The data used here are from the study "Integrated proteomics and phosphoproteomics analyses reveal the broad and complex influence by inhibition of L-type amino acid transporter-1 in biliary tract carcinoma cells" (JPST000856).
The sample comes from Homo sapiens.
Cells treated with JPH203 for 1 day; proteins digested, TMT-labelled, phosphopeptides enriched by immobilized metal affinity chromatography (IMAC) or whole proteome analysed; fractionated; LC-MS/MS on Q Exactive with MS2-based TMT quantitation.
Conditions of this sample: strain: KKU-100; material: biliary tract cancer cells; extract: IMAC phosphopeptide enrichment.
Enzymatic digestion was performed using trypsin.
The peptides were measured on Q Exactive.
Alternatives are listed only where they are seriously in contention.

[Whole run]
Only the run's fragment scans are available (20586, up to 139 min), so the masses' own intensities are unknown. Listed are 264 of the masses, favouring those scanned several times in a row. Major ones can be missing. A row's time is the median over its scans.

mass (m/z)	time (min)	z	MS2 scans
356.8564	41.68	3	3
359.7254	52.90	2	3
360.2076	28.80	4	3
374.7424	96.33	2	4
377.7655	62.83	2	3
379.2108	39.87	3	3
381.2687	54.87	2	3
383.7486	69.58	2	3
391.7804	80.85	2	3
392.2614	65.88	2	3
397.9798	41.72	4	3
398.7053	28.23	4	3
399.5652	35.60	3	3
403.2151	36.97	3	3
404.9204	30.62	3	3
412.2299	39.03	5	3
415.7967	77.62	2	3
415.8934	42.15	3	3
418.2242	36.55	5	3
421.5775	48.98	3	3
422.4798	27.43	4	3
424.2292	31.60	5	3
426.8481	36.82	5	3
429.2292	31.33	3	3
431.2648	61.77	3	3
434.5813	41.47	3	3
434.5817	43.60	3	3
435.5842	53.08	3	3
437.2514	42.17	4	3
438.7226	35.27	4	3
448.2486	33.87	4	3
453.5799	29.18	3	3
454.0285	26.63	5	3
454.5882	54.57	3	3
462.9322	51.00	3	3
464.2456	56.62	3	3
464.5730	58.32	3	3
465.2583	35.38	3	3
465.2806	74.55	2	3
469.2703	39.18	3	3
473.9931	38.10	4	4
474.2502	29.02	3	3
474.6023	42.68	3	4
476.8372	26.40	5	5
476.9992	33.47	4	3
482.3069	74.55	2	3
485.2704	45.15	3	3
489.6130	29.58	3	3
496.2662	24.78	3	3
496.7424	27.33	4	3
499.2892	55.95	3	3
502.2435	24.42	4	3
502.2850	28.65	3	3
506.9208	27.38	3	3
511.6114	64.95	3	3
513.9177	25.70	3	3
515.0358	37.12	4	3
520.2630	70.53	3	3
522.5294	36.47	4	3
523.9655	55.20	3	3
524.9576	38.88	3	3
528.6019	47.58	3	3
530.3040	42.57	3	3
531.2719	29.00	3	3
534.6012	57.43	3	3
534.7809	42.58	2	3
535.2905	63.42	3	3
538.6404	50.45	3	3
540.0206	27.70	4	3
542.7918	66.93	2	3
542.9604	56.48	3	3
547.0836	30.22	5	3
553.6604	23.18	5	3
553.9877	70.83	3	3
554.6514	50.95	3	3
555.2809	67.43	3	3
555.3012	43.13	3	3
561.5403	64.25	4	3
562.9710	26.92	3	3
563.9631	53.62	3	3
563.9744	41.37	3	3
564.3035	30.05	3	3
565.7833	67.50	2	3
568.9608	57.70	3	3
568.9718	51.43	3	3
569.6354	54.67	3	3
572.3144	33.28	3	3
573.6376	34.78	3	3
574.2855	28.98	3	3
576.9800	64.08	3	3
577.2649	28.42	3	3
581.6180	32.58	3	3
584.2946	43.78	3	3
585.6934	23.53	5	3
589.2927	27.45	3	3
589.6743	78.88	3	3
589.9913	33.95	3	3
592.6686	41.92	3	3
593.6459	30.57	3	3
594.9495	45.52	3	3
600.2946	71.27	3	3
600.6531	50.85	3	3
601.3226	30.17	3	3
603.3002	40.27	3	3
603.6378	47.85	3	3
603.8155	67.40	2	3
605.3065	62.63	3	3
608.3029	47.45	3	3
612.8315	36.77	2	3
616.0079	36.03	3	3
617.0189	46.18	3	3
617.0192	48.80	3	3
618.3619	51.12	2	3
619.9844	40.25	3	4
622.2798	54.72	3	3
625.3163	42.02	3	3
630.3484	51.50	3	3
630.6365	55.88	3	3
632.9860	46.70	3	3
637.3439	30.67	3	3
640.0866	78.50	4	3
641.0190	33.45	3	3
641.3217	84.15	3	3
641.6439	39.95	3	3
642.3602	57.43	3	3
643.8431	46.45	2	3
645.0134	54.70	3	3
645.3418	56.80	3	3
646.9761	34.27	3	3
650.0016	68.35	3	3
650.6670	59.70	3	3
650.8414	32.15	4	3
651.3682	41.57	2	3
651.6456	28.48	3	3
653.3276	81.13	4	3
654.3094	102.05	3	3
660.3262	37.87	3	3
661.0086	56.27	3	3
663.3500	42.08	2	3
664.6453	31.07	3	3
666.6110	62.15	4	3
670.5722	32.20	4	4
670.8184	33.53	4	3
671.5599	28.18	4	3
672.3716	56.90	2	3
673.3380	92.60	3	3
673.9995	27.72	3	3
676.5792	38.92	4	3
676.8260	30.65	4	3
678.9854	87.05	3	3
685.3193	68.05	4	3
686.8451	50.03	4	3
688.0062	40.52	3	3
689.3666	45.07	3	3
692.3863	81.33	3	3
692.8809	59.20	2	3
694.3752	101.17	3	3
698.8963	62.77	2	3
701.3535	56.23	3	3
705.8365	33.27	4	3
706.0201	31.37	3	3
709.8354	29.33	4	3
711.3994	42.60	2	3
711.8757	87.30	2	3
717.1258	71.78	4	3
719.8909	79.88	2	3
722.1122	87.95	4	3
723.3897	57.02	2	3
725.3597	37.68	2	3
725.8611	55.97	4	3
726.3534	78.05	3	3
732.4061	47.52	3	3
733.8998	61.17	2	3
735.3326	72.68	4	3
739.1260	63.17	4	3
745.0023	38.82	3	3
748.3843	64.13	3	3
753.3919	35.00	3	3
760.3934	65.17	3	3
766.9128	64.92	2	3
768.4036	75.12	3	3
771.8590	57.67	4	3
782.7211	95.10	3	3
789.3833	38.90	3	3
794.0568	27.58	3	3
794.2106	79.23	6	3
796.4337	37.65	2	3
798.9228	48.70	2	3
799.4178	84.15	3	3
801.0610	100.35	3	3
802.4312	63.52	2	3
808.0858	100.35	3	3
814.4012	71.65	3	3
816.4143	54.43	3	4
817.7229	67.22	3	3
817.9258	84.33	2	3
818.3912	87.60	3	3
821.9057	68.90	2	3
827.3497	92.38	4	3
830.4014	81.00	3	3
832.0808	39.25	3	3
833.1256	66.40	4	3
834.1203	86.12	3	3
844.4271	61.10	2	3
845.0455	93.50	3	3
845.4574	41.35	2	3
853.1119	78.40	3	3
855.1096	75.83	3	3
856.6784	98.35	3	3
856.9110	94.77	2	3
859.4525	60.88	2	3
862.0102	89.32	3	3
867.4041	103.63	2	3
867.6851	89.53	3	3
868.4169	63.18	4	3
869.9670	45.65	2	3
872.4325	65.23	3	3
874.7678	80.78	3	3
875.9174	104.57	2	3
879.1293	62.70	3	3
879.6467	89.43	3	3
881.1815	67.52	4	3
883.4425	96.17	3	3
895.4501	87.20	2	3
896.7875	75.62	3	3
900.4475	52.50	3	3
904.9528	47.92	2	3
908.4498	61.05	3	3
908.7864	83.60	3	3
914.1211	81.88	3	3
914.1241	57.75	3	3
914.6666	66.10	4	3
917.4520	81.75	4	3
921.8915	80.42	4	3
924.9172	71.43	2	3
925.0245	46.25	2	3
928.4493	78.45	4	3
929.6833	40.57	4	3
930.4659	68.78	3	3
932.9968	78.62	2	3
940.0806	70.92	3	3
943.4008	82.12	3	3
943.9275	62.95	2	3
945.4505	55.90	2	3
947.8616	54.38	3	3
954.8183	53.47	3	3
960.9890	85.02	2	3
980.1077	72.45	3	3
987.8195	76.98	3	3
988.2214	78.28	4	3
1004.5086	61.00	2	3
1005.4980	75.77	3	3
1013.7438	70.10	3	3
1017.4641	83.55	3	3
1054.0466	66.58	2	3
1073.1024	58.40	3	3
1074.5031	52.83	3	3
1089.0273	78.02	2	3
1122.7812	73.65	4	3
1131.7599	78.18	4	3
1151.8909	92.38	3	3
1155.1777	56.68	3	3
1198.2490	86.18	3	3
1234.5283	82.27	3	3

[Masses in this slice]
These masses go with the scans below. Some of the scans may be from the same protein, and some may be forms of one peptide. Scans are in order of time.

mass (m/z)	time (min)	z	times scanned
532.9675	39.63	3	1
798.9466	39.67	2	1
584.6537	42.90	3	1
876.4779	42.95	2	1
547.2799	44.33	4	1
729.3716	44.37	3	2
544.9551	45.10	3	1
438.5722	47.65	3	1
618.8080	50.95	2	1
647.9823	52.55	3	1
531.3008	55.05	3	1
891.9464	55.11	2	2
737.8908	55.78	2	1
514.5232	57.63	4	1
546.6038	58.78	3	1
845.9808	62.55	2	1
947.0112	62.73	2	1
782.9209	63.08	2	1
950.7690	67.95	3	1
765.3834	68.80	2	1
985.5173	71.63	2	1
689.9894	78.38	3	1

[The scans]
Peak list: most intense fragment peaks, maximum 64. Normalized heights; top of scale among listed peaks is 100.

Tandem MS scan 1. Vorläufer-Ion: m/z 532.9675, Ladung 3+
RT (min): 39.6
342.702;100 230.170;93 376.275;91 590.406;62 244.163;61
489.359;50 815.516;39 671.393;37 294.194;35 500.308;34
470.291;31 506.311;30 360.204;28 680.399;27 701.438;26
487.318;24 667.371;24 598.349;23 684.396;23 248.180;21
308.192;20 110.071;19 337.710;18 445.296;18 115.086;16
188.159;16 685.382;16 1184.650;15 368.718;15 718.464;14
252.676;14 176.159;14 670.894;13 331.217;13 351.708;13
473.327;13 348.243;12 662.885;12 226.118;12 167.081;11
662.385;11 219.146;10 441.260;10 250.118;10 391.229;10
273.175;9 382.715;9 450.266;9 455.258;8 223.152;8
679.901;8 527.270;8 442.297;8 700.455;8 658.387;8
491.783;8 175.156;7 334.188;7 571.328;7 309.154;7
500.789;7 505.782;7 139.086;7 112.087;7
Identified fragments: 376.275 [y1 +K(tmt)]; 489.359 [y2 +L]; 590.406 [y3 +T]; 718.464 [y4 +Q]; 815.516 [y5 +P]; 331.217 [b1 +(tmt)-T]; 487.318 [b2 +R]; 244.163 [b2++]; 308.192 [b3++ +Q]; 700.455 [y4-H2O]; 701.438 [y4-NH3]; 470.291 [b2-NH3]; 598.349 [b3-NH3]; 684.396 [b4-H3PO4]; 342.702 [b4-H3PO4++]; 391.229 [b5-H3PO4++]; 455.258 [b6-H3PO4++]; 505.782 [b7-H3PO4++]; 500.308 [p-H3PO4+++]; 226.118 [internal-PQ]; 112.087 [imm. R-NH3]; 230.170 [cleaved tag]
Assignment: (tmt)-TRQS(ph)PQTLK(tmt), secure

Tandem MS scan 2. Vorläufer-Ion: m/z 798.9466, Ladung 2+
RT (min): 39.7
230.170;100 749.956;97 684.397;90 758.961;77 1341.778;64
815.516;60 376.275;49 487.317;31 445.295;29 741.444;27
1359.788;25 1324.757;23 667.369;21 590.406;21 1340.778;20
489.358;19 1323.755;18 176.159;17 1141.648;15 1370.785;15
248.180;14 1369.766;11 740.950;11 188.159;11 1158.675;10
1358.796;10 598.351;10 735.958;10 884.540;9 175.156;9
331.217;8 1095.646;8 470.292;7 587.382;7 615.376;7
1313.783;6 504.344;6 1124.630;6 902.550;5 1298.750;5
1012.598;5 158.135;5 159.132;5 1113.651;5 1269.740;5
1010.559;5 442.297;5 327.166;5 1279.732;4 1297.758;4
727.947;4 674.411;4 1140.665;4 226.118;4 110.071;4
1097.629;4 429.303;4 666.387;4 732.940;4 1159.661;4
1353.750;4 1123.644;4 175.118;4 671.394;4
The same neutral mass as scan 1, in a different charge state and at about the same time. The peaks in common include that scan's b1, b2, y1, y2, y3 and y5.
Identified fragments: 376.275 [y1 +K(tmt)]; 489.358 [y2 +L]; 590.406 [y3 +T]; 815.516 [y5 +PQ]; 331.217 [b1 +(tmt)-T]; 487.317 [b2 +R]; 615.376 [b3 +Q]; 884.540 [y6-H3PO4]; 1012.598 [y7-H3PO4]; 470.292 [b2-NH3]; 598.351 [b3-NH3]; 684.397 [b4-H3PO4]; 1010.559 [b7-H3PO4]; 1123.644 [b8-H3PO4]; 587.382 [a3]; 749.956 [p-H3PO4++]; 327.166 [internal-PQT]; 230.170 [cleaved tag]
Assignment: (tmt)-TRQS(ph)PQTLK(tmt), secure

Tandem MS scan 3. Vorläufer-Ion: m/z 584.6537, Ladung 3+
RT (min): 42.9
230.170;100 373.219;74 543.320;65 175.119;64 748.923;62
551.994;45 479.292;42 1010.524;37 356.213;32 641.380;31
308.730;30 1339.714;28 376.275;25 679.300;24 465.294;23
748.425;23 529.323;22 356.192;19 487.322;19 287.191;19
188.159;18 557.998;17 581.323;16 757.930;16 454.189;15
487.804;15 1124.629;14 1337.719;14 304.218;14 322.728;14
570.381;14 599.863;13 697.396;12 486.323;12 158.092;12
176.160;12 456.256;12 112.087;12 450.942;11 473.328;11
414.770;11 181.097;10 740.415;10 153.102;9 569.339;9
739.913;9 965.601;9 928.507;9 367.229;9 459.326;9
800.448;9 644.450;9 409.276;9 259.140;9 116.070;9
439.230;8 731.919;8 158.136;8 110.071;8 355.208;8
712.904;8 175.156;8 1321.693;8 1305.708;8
Identified fragments: 175.119 [y1 +R]; 373.219 [y3 +PT]; 287.191 [b1 +(tmt)-G]; 644.450 [b2 +K(tmt)]; 322.728 [b2++]; 414.770 [b4++ +PS]; 479.292 [b5++ +E]; 543.320 [b6++ +Q]; 599.863 [b7++ +L]; 158.092 [y1-NH3]; 259.140 [y2-NH3]; 355.208 [y3-H2O]; 356.192 [y3-NH3]; 456.256 [y4-H3PO4]; 569.339 [y5-H3PO4]; 697.396 [y6-H3PO4]; 1010.524 [y9-H3PO4]; 641.380 [b8-H3PO4++]; 551.994 [p-H3PO4+++]; 112.087 [imm. R-NH3]; 230.170 [cleaved tag]
Assignment: (tmt)-GK(tmt)PSEQLT(ph)PTR, secure

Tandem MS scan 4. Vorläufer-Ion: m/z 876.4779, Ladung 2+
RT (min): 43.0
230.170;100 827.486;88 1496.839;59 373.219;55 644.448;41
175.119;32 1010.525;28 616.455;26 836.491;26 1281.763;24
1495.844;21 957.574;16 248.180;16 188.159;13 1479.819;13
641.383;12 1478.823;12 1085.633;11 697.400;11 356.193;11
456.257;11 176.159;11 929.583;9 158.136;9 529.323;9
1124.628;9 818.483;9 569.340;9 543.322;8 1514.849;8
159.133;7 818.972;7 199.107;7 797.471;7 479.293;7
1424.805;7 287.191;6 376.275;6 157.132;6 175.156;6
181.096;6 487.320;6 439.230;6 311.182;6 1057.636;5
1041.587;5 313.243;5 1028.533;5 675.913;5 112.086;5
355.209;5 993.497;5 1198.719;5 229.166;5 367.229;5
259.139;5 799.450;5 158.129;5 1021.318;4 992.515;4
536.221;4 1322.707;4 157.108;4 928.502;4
The same neutral mass as scan 3, at another charge and at about the same time. Recurring here: that scan's b1, b2, b5++, b6++, y1 and y3.
Identified fragments: 175.119 [y1 +R]; 373.219 [y3 +PT]; 287.191 [b1 +(tmt)-G]; 644.448 [b2 +K(tmt)]; 957.574 [b5 +PSE]; 479.293 [b5++]; 1085.633 [b6 +Q]; 543.322 [b6++]; 1198.719 [b7 +L]; 157.108 [y1-H2O]; 259.139 [y2-NH3]; 355.209 [y3-H2O]; 356.193 [y3-NH3]; 456.257 [y4-H3PO4]; 536.221 [y4-H2O]; 569.340 [y5-H3PO4]; 697.400 [y6-H3PO4]; 1010.525 [y9-H3PO4]; 1281.763 [b8-H3PO4]; 641.383 [b8-H3PO4++]; 616.455 [a2]; 929.583 [a5]; 1057.636 [a6]; 827.486 [p-H3PO4++]; 181.096 [internal-PT-H2O]; 199.107 [internal-PT]; 112.086 [imm. R-NH3]; 230.170 [cleaved tag]
Assignment: (tmt)-GK(tmt)PSEQLT(ph)PTR, secure

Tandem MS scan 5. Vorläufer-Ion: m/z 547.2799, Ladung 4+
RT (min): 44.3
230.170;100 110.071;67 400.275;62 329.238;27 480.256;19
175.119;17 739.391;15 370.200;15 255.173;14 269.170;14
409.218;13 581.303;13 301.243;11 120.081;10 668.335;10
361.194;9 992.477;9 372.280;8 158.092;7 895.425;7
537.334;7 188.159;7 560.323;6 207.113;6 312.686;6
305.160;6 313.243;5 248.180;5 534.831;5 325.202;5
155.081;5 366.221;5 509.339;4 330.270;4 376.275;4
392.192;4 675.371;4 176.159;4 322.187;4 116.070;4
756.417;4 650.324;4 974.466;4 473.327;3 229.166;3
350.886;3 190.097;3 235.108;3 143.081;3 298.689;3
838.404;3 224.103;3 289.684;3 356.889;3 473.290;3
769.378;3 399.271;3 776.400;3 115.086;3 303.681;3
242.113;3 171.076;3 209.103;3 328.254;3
Identified fragments: 175.119 [y1 +R]; 322.187 [y2 +F]; 409.218 [y3 +S]; 480.256 [y4 +A]; 581.303 [y5 +T]; 668.335 [y6 +S]; 769.378 [y7 +T]; 329.238 [b1 +(tmt)-V]; 400.275 [b2 +A]; 537.334 [b3 +H]; 269.170 [b3++]; 312.686 [b4++ +S]; 739.391 [b5 +D]; 370.200 [b5++]; 366.221 [b6+++ +K(tmt)]; 158.092 [y1-NH3]; 305.160 [y2-NH3]; 392.192 [y3-NH3]; 650.324 [y6-H2O]; 838.404 [y8-H3PO4]; 895.425 [y9-H3PO4]; 992.477 [y10-H3PO4]; 675.371 [y11-H3PO4++]; 776.400 [y13-H3PO4++]; 303.681 [b4-H2O++]; 361.194 [b5-H2O++]; 301.243 [a1]; 372.280 [a2]; 509.339 [a3]; 155.081 [internal-PG]; 207.113 [internal-SF-CO]; 209.103 [internal-AH]; 235.108 [internal-SF]; 473.290 [internal-DK(tmt)]; 560.323 [internal-SDK(tmt)]; 110.071 [imm. H]; 120.081 [imm. F]; 230.170 [cleaved tag]
Assignment: (tmt)-VAHSDK(tmt)PGS(ph)TSTASFR, probable / (tmt)-VAHSDK(tmt)PGST(ph)STASFR, outside chance
Too few site-determining ions to place the modification firmly.

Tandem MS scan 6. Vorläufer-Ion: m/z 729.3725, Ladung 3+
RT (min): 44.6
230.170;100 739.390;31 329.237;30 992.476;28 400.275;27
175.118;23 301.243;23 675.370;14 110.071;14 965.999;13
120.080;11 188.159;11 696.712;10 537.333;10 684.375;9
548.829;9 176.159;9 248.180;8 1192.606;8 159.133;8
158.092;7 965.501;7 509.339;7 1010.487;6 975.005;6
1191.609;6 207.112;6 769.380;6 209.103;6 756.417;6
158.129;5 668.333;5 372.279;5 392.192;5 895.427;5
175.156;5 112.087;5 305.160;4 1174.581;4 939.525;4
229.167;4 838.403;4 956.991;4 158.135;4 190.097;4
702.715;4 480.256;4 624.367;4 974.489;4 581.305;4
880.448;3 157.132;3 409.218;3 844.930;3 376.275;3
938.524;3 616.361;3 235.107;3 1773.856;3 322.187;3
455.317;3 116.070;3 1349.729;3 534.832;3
The same neutral mass as scan 5, at another charge and at about the same time. Shared peaks include that scan's b5, y1, y2, y3, y4, y5, y6 and y7.
Identified fragments: 175.118 [y1 +R]; 322.187 [y2 +F]; 409.218 [y3 +S]; 480.256 [y4 +A]; 581.305 [y5 +T]; 668.333 [y6 +S]; 769.380 [y7 +T]; 329.237 [b1 +(tmt)-V]; 400.275 [b2 +A]; 537.333 [b3 +H]; 624.367 [b4 +S]; 739.390 [b5 +D]; 548.829 [b6++ +K(tmt)]; 158.092 [y1-NH3]; 305.160 [y2-NH3]; 392.192 [y3-NH3]; 838.403 [y8-H3PO4]; 895.427 [y9-H3PO4]; 992.476 [y10-H3PO4]; 1349.729 [y11-H3PO4]; 675.370 [y11-H3PO4++]; 880.448 [b13-H2O++]; 301.243 [a1]; 372.279 [a2]; 509.339 [a3]; 696.712 [p-H3PO4+++]; 207.112 [internal-SF-CO]; 209.103 [internal-AH]; 235.107 [internal-SF]; 455.317 [internal-K(tmt)P]; 110.071 [imm. H]; 112.087 [imm. R-NH3]; 120.080 [imm. F]; 230.170 [cleaved tag]
Assignment: (tmt)-VAHSDK(tmt)PGS(ph)TSTASFR, probable

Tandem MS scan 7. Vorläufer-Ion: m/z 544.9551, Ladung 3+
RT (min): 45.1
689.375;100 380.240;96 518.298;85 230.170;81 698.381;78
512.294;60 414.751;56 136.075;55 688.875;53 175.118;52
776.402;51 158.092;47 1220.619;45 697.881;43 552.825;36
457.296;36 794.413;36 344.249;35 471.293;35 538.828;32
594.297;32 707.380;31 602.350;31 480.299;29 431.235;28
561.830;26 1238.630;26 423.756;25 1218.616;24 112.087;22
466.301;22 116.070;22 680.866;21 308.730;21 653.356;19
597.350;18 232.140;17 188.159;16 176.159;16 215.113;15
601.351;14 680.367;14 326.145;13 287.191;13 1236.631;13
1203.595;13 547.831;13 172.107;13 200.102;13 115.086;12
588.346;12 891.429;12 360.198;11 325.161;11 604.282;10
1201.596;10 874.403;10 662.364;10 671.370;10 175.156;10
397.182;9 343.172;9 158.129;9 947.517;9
Identified fragments: 175.118 [y1 +R]; 232.140 [y2 +G]; 360.198 [y3 +Q]; 431.235 [y4 +A]; 594.297 [y5 +Y]; 707.380 [y6 +L]; 287.191 [b1 +(tmt)-G]; 380.240 [b3++ +K(tmt)D]; 158.092 [y1-NH3]; 215.113 [y2-NH3]; 343.172 [y3-NH3]; 776.402 [y7-H3PO4]; 891.429 [y8-H3PO4]; 414.751 [b4-H3PO4++]; 471.293 [b5-H3PO4++]; 552.825 [b6-H3PO4++]; 588.346 [b7-H3PO4++]; 512.294 [p-H3PO4+++]; 112.087 [imm. R-NH3]; 136.075 [imm. Y]; 230.170 [cleaved tag]
Assignment: (tmt)-GK(tmt)DS(ph)LYAQGR, secure

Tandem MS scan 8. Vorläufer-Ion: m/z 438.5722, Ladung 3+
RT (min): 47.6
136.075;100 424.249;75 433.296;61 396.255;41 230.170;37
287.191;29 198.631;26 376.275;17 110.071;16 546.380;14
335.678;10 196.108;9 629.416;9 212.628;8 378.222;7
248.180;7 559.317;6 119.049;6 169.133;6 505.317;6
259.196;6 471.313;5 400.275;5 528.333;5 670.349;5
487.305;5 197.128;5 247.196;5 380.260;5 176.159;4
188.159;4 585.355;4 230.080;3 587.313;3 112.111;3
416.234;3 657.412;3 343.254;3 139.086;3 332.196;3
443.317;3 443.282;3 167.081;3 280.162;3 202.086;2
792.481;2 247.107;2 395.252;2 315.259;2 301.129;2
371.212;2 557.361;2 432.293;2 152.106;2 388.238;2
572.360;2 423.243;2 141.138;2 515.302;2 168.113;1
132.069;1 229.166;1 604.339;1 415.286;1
Identified fragments: 376.275 [y1 +K(tmt)]; 433.296 [y2 +G]; 546.380 [y3 +I]; 287.191 [b1 +(tmt)-G]; 424.249 [b2 +H]; 212.628 [b2++]; 587.313 [b3 +Y]; 415.286 [y2-H2O]; 629.416 [y4-H3PO4]; 792.481 [y5-H3PO4]; 670.349 [b4-H3PO4]; 335.678 [b4-H3PO4++]; 259.196 [a1]; 396.255 [a2]; 559.317 [a3]; 301.129 [internal-HY]; 110.071 [imm. H]; 136.075 [imm. Y]; 230.170 [cleaved tag]
Assignment: (tmt)-GHYT(ph)IGK(tmt), secure

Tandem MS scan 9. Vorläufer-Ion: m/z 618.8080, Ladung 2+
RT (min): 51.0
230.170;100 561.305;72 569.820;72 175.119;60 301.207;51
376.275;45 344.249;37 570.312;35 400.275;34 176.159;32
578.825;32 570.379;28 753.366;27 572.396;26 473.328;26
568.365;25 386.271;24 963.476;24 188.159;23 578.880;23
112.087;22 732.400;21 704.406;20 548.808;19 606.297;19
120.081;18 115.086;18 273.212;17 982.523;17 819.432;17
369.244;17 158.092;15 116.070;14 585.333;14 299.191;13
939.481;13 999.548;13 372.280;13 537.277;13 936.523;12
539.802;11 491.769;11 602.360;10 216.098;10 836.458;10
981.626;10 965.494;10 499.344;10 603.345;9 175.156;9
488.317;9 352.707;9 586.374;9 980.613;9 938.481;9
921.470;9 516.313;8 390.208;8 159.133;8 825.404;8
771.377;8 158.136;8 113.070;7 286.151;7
Identified fragments: 175.119 [y1 +R]; 390.208 [y3 +SQ]; 537.277 [y4 +F]; 386.271 [b1 +(tmt)-R]; 158.092 [y1-NH3]; 286.151 [y2-NH3]; 606.297 [y5-H3PO4]; 753.366 [y6-H3PO4]; 516.313 [b2-NH3]; 602.360 [b3-H3PO4]; 836.458 [b5-H3PO4]; 569.820 [p-H3PO4++]; 112.087 [imm. R-NH3]; 120.081 [imm. F]; 230.170 [cleaved tag]
Assignment: (tmt)-RFS(ph)FSQR, probable

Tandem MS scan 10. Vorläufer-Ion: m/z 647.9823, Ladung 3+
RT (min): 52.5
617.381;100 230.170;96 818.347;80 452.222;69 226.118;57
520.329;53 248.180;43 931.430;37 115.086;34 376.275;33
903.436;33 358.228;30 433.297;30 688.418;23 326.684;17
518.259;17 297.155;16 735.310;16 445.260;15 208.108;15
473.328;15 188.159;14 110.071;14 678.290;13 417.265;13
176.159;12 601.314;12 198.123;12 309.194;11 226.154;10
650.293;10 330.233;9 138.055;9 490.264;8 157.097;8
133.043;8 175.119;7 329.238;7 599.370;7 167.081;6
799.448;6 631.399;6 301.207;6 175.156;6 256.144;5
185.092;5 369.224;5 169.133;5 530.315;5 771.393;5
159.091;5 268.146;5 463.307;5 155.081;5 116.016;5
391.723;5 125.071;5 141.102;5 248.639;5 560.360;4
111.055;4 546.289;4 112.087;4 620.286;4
Identified fragments: 376.275 [y1 +K(tmt)]; 433.297 [y2 +G]; 520.329 [y3 +S]; 617.381 [y4 +P]; 309.194 [y4++]; 688.418 [y5 +A]; 358.228 [b1 +(tmt)-Q]; 518.259 [b2 +C(cam)]; 678.290 [b3 +C(cam)]; 735.310 [b4 +G]; 599.370 [y4-H2O]; 799.448 [y6-NH3]; 818.347 [b5-H3PO4]; 931.430 [b6-H3PO4]; 330.233 [a1]; 490.264 [a2]; 650.293 [a3]; 157.097 [internal-PS-CO]; 167.081 [internal-PS-H2O]; 185.092 [internal-PS]; 198.123 [internal-PQ-CO]; 226.118 [internal-PQ]; 297.155 [internal-PQA]; 133.043 [imm. C(cam)]; 230.170 [cleaved tag]
Assignment: (tmt)-QC(cam)C(cam)GT(ph)LPQAPSGK(tmt), secure

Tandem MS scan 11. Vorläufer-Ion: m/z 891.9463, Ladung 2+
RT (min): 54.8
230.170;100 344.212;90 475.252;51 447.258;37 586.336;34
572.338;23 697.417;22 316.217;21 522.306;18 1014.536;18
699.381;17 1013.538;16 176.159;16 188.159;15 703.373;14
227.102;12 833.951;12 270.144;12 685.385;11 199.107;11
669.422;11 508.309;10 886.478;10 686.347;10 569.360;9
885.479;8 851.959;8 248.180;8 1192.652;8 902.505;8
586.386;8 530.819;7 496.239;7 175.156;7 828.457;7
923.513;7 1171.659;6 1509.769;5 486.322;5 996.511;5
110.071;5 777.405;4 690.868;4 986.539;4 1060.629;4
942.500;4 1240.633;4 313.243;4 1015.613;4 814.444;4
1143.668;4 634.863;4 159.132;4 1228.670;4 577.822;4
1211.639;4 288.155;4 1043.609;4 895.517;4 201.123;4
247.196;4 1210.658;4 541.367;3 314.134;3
Identified fragments: 344.212 [b1 +(tmt)-N]; 475.252 [b2 +M]; 686.347 [b4 +PN]; 1043.609 [b5 +K(tmt)]; 522.306 [b5++]; 1171.659 [b6 +Q]; 586.336 [b6++]; 634.863 [b7++ +P]; 699.381 [b8++ +E]; 201.123 [y2-H2O]; 288.155 [y3-H3PO4]; 1210.658 [y9-H3PO4]; 577.822 [b6-NH3++]; 690.868 [b8-NH3++]; 777.405 [b10-H3PO4++]; 316.217 [a1]; 447.258 [a2]; 1015.613 [a5]; 1143.668 [a6]; 569.360 [internal-PNK(tmt)]; 697.417 [internal-PNK(tmt)Q]; 923.513 [internal-PNK(tmt)QPE]; 230.170 [cleaved tag]
Assignment: (tmt)-NMPNK(tmt)QPES(ph)SL, uncertain / (tmt)-NMPNK(tmt)QPESS(ph)L, uncertain
Too few site-determining ions to place the modification firmly.

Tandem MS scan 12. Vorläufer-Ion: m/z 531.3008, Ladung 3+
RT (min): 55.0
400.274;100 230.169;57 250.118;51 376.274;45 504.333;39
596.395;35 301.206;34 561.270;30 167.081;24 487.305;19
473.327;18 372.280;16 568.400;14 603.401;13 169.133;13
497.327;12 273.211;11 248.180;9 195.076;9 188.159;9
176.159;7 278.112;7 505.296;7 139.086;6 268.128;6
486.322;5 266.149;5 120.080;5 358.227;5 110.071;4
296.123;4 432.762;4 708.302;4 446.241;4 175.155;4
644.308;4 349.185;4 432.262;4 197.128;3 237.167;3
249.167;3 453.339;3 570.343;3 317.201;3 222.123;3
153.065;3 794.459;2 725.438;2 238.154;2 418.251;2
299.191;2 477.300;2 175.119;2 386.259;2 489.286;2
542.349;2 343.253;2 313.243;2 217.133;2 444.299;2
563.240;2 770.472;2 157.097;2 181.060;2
Identified fragments: 376.274 [y1 +K(tmt)]; 504.333 [y2 +Q]; 603.401 [y3 +V]; 301.206 [b1 +(tmt)-A]; 400.274 [b2 +V]; 497.327 [b3 +P]; 596.395 [b4 +V]; 725.438 [b5 +E]; 486.322 [y2-H2O]; 487.305 [y2-NH3]; 794.459 [b6-H3PO4]; 273.211 [a1]; 372.280 [a2]; 568.400 [a4]; 169.133 [internal-VP-CO]; 197.128 [internal-VP]; 230.169 [cleaved tag]
Assignment: (tmt)-AVPVES(ph)PVQK(tmt), secure

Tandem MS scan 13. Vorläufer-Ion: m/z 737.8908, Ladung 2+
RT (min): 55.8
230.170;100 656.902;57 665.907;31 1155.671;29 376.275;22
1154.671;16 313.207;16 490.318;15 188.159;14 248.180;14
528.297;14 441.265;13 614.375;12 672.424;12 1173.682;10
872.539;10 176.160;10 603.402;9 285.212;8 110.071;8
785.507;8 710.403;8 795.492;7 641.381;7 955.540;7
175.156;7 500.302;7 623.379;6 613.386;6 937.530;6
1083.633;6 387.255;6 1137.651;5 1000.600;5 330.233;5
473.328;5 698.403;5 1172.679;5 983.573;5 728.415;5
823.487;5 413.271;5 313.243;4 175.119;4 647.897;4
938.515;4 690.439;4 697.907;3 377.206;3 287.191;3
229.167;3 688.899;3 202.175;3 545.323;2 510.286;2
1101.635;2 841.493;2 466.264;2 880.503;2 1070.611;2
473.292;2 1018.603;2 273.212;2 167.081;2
Identified fragments: 376.275 [y1 +K(tmt)]; 490.318 [y2 +N]; 603.402 [y3 +L]; 377.206 [b1 +(tmt)-M(ox)]; 473.292 [y2-NH3]; 672.424 [y4-H3PO4]; 785.507 [y5-H3PO4]; 872.539 [y6-H3PO4]; 1000.600 [y7-H3PO4]; 441.265 [b2-CH4SO]; 528.297 [b3-CH4SO]; 641.381 [b4-CH4SO]; 688.899 [p-H3PO4++]; 230.170 [cleaved tag]
Assignment: (tmt)-M(ox)QSLS(ph)LNK(tmt), favoured / (tmt)-M(ox)QS(ph)LSLNK(tmt), outside chance
Too few site-determining ions to place the modification firmly.

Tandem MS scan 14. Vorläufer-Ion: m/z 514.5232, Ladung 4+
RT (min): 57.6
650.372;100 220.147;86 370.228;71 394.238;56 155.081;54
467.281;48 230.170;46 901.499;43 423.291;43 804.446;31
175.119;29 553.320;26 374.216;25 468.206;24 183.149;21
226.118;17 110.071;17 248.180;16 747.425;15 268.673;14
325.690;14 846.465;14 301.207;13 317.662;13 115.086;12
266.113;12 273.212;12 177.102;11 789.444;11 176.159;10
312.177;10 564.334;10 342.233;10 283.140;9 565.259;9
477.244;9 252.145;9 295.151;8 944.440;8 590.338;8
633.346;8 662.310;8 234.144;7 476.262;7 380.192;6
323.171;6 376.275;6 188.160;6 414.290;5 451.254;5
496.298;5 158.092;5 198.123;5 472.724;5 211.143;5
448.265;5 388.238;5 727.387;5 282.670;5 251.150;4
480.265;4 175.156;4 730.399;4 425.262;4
Identified fragments: 175.119 [y1 +R]; 312.177 [y2 +H]; 425.262 [y3 +L]; 496.298 [y4 +A]; 553.320 [y5 +G]; 650.372 [y6 +P]; 325.690 [y6++]; 747.425 [y7 +P]; 374.216 [y7++]; 804.446 [y8 +G]; 901.499 [y9 +P]; 451.254 [y9++]; 301.207 [b1 +(tmt)-A]; 468.206 [b2 +S(ph)]; 565.259 [b3 +P]; 662.310 [b4 +P]; 944.440 [b7 +PQG]; 158.092 [y1-NH3]; 295.151 [y2-NH3]; 633.346 [y6-NH3]; 730.399 [y7-NH3]; 370.228 [b2-H3PO4]; 467.281 [b3-H3PO4]; 564.334 [b4-H3PO4]; 789.444 [b6-H3PO4]; 846.465 [b7-H3PO4]; 273.212 [a1]; 155.081 [internal-GP]; 183.149 [internal-PL-CO]; 198.123 [internal-PQ-CO]; 211.143 [internal-PL]; 226.118 [internal-PQ]; 251.150 [internal-LH]; 283.140 [internal-PQG]; 323.171 [internal-PPQ]; 380.192 [internal-PPQG]; 476.262 [internal-PGALH]; 477.244 [internal-PPPQG]; 110.071 [imm. H]; 230.170 [cleaved tag]
Assignment: (tmt)-AS(ph)PPPQGPLPGPPGALHR, secure

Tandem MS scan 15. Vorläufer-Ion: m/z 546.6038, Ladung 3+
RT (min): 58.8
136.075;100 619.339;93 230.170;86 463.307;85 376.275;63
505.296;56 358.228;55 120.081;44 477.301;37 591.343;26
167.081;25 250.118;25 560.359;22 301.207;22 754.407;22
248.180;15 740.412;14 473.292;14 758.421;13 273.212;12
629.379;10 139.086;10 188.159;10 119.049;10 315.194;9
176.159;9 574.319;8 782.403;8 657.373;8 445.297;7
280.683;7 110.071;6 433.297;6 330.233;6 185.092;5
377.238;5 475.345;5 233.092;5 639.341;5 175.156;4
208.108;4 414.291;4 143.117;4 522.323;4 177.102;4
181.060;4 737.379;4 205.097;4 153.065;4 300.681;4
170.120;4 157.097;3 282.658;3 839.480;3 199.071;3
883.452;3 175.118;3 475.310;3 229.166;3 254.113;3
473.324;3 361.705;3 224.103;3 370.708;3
Identified fragments: 376.275 [y1 +K(tmt)]; 463.307 [y2 +S]; 560.359 [y3 +P]; 280.683 [y3++]; 301.207 [b1 +(tmt)-A]; 358.228 [b2 +G]; 505.296 [b3 +F]; 619.339 [b4 +N]; 782.403 [b5 +Y]; 445.297 [y2-H2O]; 629.379 [y4-H3PO4]; 315.194 [y4-H3PO4++]; 758.421 [y5-H3PO4]; 273.212 [a1]; 330.233 [a2]; 477.301 [a3]; 591.343 [a4]; 754.407 [a5]; 157.097 [internal-PS-CO]; 167.081 [internal-PS-H2O]; 177.102 [internal-GF-CO]; 185.092 [internal-PS]; 205.097 [internal-GF]; 120.081 [imm. F]; 136.075 [imm. Y]; 230.170 [cleaved tag]
Assignment: (tmt)-AGFNYES(ph)PSK(tmt), secure

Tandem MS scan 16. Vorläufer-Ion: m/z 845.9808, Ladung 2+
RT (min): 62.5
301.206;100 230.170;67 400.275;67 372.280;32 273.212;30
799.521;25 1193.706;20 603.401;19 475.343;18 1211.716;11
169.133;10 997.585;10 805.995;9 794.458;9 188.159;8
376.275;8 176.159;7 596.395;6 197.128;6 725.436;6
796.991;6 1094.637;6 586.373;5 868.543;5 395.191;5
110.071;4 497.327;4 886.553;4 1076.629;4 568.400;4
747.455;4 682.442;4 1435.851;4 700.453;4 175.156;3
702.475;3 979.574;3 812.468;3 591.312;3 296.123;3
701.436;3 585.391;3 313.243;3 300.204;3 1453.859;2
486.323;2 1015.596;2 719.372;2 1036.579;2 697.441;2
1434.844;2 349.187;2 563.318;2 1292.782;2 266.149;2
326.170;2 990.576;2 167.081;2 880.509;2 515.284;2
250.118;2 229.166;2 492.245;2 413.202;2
Relative to scan 12, the neutral mass is about 99.07 Da heavier. Shared peaks include that scan's b1, b2, b3, b4 and b5. Moved by the same mass: scan 12's y1 to 475.343 (y2 here), y2 to 603.401 (y3 here), y3 to 702.475 (y4 here).
Identified fragments: 475.343 [y2 +K(tmt)V]; 603.401 [y3 +Q]; 702.475 [y4 +V]; 799.521 [y5 +P]; 301.206 [b1 +(tmt)-A]; 400.275 [b2 +V]; 497.327 [b3 +P]; 596.395 [b4 +V]; 725.436 [b5 +E]; 585.391 [y3-H2O]; 586.373 [y3-NH3]; 868.543 [y6-H3PO4]; 997.585 [y7-H3PO4]; 1193.706 [y9-H3PO4]; 1292.782 [y10-H3PO4]; 794.458 [b6-H3PO4]; 990.576 [b8-H3PO4]; 273.212 [a1]; 372.280 [a2]; 568.400 [a4]; 697.441 [a5]; 796.991 [p-H3PO4++]; 169.133 [internal-VP-CO]; 197.128 [internal-VP]; 326.170 [internal-PVE]; 486.323 [internal-QK(tmt)]; 682.442 [internal-PVQK(tmt)]; 230.170 [cleaved tag]
Assignment: (tmt)-AVPVES(ph)PVQK(tmt)V, secure

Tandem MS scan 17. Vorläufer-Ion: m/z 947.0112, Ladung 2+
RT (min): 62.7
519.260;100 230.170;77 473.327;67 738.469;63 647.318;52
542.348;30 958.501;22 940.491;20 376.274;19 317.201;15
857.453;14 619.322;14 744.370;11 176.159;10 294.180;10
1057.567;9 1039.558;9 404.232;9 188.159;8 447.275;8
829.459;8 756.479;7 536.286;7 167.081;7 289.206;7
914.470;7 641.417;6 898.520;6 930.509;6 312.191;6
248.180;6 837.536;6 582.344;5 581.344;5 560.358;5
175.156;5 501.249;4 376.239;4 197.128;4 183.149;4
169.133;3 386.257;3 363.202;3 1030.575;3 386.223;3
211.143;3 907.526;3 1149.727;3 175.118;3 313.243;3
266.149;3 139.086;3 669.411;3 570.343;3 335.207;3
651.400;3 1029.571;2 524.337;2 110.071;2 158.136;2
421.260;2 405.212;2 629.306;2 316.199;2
Identified fragments: 376.274 [y1 +K(tmt)]; 473.327 [y2 +P]; 317.201 [b1 +(tmt)-S]; 404.232 [b2 +S]; 519.260 [b3 +D]; 647.318 [b4 +Q]; 744.370 [b5 +P]; 857.453 [b6 +L]; 958.501 [b7 +T]; 1057.567 [b8 +V]; 542.348 [y3-H3PO4]; 641.417 [y4-H3PO4]; 738.469 [y5-H3PO4]; 837.536 [y6-H3PO4]; 386.223 [b2-H2O]; 501.249 [b3-H2O]; 629.306 [b4-H2O]; 940.491 [b7-H2O]; 1039.558 [b8-H2O]; 289.206 [a1]; 376.239 [a2]; 619.322 [a4]; 829.459 [a6]; 930.509 [a7]; 1029.571 [a8]; 169.133 [internal-VP-CO]; 183.149 [internal-PL-CO]; 197.128 [internal-VP]; 211.143 [internal-PL]; 294.180 [internal-PLT-H2O]; 312.191 [internal-PLT]; 230.170 [cleaved tag]
Assignment: (tmt)-SSDQPLTVPVS(ph)PK(tmt), secure

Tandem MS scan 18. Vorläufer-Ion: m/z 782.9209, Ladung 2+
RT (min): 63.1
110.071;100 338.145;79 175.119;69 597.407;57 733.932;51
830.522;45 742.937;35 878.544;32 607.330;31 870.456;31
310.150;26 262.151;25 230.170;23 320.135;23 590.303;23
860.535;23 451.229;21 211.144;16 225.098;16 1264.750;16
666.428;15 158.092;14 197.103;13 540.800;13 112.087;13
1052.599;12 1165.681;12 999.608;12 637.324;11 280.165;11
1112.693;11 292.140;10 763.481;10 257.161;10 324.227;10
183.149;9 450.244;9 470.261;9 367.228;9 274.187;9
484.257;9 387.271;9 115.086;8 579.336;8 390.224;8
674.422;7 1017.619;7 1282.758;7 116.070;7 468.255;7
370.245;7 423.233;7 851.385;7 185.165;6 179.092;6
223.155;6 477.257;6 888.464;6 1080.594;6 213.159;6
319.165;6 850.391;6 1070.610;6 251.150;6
Identified fragments: 175.119 [y1 +R]; 274.187 [y2 +V]; 387.271 [y3 +L]; 597.407 [y5 +PL]; 338.145 [b3 +(ac)-ASH]; 451.229 [b4 +L]; 607.330 [b5 +R]; 158.092 [y1-NH3]; 257.161 [y2-NH3]; 370.245 [y3-NH3]; 666.428 [y6-H3PO4]; 763.481 [y7-H3PO4]; 860.535 [y8-H3PO4]; 320.135 [b3-H2O]; 590.303 [b5-NH3]; 870.456 [b8-H3PO4]; 484.257 [b9-H3PO4++]; 1080.594 [b10-H3PO4]; 540.800 [b10-H3PO4++]; 637.324 [b11-H2O++]; 310.150 [a3]; 423.233 [a4]; 579.336 [a5]; 733.932 [p-H3PO4++]; 183.149 [internal-PL-CO]; 185.165 [internal-LV-CO]; 197.103 [internal-SH-CO]; 211.144 [internal-PL]; 213.159 [internal-LV]; 223.155 [internal-HL-CO]; 225.098 [internal-SH]; 251.150 [internal-HL]; 324.227 [internal-PLL]; 110.071 [imm. H]; 112.087 [imm. R-NH3]
Assignment: (ac)-ASHLRPPS(ph)PLLVR, secure

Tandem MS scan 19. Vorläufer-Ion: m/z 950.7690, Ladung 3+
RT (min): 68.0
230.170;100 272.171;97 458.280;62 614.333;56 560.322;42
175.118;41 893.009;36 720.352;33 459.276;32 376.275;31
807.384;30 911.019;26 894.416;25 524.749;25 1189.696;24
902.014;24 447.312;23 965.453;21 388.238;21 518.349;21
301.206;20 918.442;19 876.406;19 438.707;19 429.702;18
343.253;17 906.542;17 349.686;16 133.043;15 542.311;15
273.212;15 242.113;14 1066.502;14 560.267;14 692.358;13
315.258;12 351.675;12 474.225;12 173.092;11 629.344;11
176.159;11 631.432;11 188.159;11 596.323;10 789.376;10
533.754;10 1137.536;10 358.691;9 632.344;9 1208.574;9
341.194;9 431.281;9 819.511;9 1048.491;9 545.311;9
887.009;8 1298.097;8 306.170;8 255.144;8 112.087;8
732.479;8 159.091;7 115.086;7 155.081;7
Identified fragments: 175.118 [y1 +R]; 272.171 [y2 +P]; 301.206 [b1 +(tmt)-A]; 388.238 [b2 +S]; 459.276 [b3 +A]; 560.322 [b4 +T]; 720.352 [b5 +C(cam)]; 807.384 [b6 +S]; 894.416 [b7 +S]; 965.453 [b8 +A]; 1066.502 [b9 +T]; 1137.536 [b10 +A]; 1208.574 [b11 +A]; 255.144 [y2-NH3]; 341.194 [y3-H3PO4]; 542.311 [b4-H2O]; 789.376 [b6-H2O]; 876.406 [b7-H2O]; 1048.491 [b9-H2O]; 273.212 [a1]; 431.281 [a3]; 692.358 [a5]; 112.087 [imm. R-NH3]; 133.043 [imm. C(cam)]; 159.091 [imm. W]; 230.170 [cleaved tag]
Assignment: (tmt)-ASATC(cam)SSATAAASSGLEEWTSRS(ph)PR, probable

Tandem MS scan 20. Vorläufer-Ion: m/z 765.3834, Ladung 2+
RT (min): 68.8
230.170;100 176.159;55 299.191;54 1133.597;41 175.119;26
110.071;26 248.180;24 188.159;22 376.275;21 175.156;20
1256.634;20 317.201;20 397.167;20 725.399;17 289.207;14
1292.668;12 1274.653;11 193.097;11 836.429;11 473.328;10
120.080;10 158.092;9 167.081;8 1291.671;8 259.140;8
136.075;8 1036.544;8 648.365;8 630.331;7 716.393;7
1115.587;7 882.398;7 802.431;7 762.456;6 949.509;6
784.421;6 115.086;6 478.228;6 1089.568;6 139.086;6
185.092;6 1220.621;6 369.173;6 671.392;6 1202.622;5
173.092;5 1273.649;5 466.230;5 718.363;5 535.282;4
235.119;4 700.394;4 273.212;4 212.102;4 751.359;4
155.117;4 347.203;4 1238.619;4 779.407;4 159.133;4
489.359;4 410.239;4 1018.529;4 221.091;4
Identified fragments: 175.119 [y1 +R]; 347.203 [y3 +AT]; 535.282 [y5 +ST]; 648.365 [y6 +L]; 779.407 [y7 +M]; 836.429 [y8 +G]; 949.509 [y9 +L]; 1036.544 [y10 +S]; 1133.597 [y11 +P]; 397.167 [b1 +(tmt)-S(ph)]; 751.359 [b5]; 882.398 [b6 +M]; 158.092 [y1-NH3]; 259.140 [y2-NH3]; 1018.529 [y10-H2O]; 1115.587 [y11-H2O]; 784.421 [b6-H3PO4]; 369.173 [a1]; 466.230 [a2]; 716.393 [p-H3PO4++]; 230.170 [cleaved tag]
Assignment: (tmt)-S(ph)PSLGMLSTATR, secure

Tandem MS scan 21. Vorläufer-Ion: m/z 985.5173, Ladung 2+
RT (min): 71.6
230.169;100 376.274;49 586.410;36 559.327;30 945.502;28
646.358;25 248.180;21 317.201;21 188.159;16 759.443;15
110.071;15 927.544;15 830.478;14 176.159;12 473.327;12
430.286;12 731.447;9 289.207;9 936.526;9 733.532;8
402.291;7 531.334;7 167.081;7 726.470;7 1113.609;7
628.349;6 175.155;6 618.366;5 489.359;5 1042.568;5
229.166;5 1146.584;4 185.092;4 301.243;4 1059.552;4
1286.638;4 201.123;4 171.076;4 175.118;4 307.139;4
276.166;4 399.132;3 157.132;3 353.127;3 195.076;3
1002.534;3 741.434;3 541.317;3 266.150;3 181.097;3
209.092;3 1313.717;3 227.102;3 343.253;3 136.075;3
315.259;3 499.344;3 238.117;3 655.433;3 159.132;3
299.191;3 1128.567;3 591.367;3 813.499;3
Identified fragments: 376.274 [y1 +K(tmt)]; 489.359 [y2 +I]; 586.410 [y3 +P]; 317.201 [b1 +(tmt)-S]; 430.286 [b2 +L]; 559.327 [b3 +E]; 646.358 [b4 +S]; 759.443 [b5 +L]; 830.478 [b6 +A]; 945.502 [b7 +D]; 1002.534 [b8 +G]; 1059.552 [b9 +G]; 1146.584 [b10 +S]; 655.433 [y4-H3PO4]; 726.470 [y5-H3PO4]; 813.499 [y6-H3PO4]; 927.544 [y8-H3PO4]; 1042.568 [y9-H3PO4]; 1113.609 [y10-H3PO4]; 1313.717 [y12-H3PO4]; 541.317 [b3-H2O]; 628.349 [b4-H2O]; 741.434 [b5-H2O]; 1128.567 [b10-H2O]; 1286.638 [b12-H3PO4]; 289.207 [a1]; 402.291 [a2]; 531.334 [a3]; 618.366 [a4]; 731.447 [a5]; 936.526 [p-H3PO4++]; 201.123 [internal-SL]; 230.169 [cleaved tag]
Assignment: (tmt)-SLESLADGGSAS(ph)PIK(tmt), secure

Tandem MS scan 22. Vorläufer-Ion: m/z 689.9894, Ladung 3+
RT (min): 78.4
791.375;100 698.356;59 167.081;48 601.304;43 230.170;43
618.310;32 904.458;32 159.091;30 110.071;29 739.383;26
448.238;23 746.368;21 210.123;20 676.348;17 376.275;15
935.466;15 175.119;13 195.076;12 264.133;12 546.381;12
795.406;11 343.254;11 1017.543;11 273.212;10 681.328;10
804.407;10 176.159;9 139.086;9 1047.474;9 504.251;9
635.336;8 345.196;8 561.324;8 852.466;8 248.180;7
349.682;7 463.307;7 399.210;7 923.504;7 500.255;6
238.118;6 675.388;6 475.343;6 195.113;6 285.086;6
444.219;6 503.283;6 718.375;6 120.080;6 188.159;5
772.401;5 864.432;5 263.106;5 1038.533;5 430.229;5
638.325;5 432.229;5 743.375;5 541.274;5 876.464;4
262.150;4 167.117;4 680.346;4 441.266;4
Identified fragments: 175.119 [y1 +R]; 262.150 [y2 +S]; 399.210 [y3 +H]; 500.255 [y4 +T]; 343.254 [b1 +(tmt)-I]; 503.283 [b2 +C(cam)]; 618.310 [b3 +D]; 746.368 [b4 +Q]; 1047.474 [b6 +WD]; 739.383 [y7-H3PO4]; 852.466 [y8-H3PO4]; 923.504 [y9-H3PO4]; 1038.533 [y10-H3PO4]; 718.375 [a4]; 110.071 [imm. H]; 159.091 [imm. W]; 230.170 [cleaved tag]
Assignment: (tmt)-IC(cam)DQWDALGS(ph)LTHSR, probable

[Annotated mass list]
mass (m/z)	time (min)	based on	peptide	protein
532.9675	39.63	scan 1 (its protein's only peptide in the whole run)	(tmt)-TRQS(ph)PQTLK(tmt)	VRK3 (rests on one peptide)
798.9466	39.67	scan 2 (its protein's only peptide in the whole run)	(tmt)-TRQS(ph)PQTLK(tmt)	VRK3 (rests on one peptide)
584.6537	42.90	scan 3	(tmt)-GK(tmt)PSEQLT(ph)PTR	GSE1
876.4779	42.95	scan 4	(tmt)-GK(tmt)PSEQLT(ph)PTR	GSE1
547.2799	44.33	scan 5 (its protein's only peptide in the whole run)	(tmt)-VAHSDK(tmt)PGS(ph)TSTASFR (site uncertain)	VAPA (rests on one peptide)
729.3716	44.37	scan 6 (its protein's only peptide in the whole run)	(tmt)-VAHSDK(tmt)PGS(ph)TSTASFR	VAPA (rests on one peptide)
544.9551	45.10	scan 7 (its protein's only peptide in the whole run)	(tmt)-GK(tmt)DS(ph)LYAQGR	RPL36AL (rests on one peptide)
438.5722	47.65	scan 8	(tmt)-GHYT(ph)IGK(tmt)	TUBA1A (or a close relative)
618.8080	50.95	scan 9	(tmt)-RFS(ph)FSQR	MYO18A
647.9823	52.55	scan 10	(tmt)-QC(cam)C(cam)GT(ph)LPQAPSGK(tmt)	SLC30A1
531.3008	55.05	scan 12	(tmt)-AVPVES(ph)PVQK(tmt)	SLC35B2
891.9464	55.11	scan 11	(tmt)-NMPNK(tmt)QPES(ph)SL (site uncertain)	SLC30A1
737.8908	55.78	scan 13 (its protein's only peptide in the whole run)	(tmt)-M(ox)QSLS(ph)LNK(tmt) (site uncertain)	PDAP1 (rests on one peptide)
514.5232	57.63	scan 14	(tmt)-AS(ph)PPPQGPLPGPPGALHR	OTUD5
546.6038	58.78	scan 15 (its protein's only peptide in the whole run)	(tmt)-AGFNYES(ph)PSK(tmt)	TRPS1 (rests on one peptide)
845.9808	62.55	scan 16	(tmt)-AVPVES(ph)PVQK(tmt)V	SLC35B2
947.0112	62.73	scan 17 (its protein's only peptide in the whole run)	(tmt)-SSDQPLTVPVS(ph)PK(tmt)	TPX2 (rests on one peptide)
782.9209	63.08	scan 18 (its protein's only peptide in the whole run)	(ac)-ASHLRPPS(ph)PLLVR	DTX3L (rests on one peptide)
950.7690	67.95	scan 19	(tmt)-ASATC(cam)SSATAAASSGLEEWTSRS(ph)PR	OTUD5
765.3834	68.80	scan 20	(tmt)-S(ph)PSLGMLSTATR	GSE1
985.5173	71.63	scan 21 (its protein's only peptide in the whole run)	(tmt)-SLESLADGGSAS(ph)PIK(tmt)	FANCE (rests on one peptide)
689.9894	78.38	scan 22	(tmt)-IC(cam)DQWDALGS(ph)LTHSR	ACTN4

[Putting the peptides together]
- Scans 3, 4 and 20: 2 peptides of Genetic suppressor element 1 (GSE1, Q14687). These scans cover residues 10-21 and 426-436 of its 1217 residues.
- Scans 10 and 11: 2 peptides of Proton-coupled zinc antiporter SLC30A1 (SLC30A1, Q9Y6M5). These scans cover residues 445-457 and 497-507 of its 507 residues.
- Scans 12 and 16: 2 peptides of Adenosine 3'-phospho 5'-phosphosulfate transporter 1 (SLC35B2, Q8TB61). These scans cover residues 422-432 of its 432 residues.
- Scans 14 and 19: 2 peptides of OTU domain-containing protein 5 (OTUD5, Q96G74). These scans cover residues 63-80 and 430-454 of its 571 residues.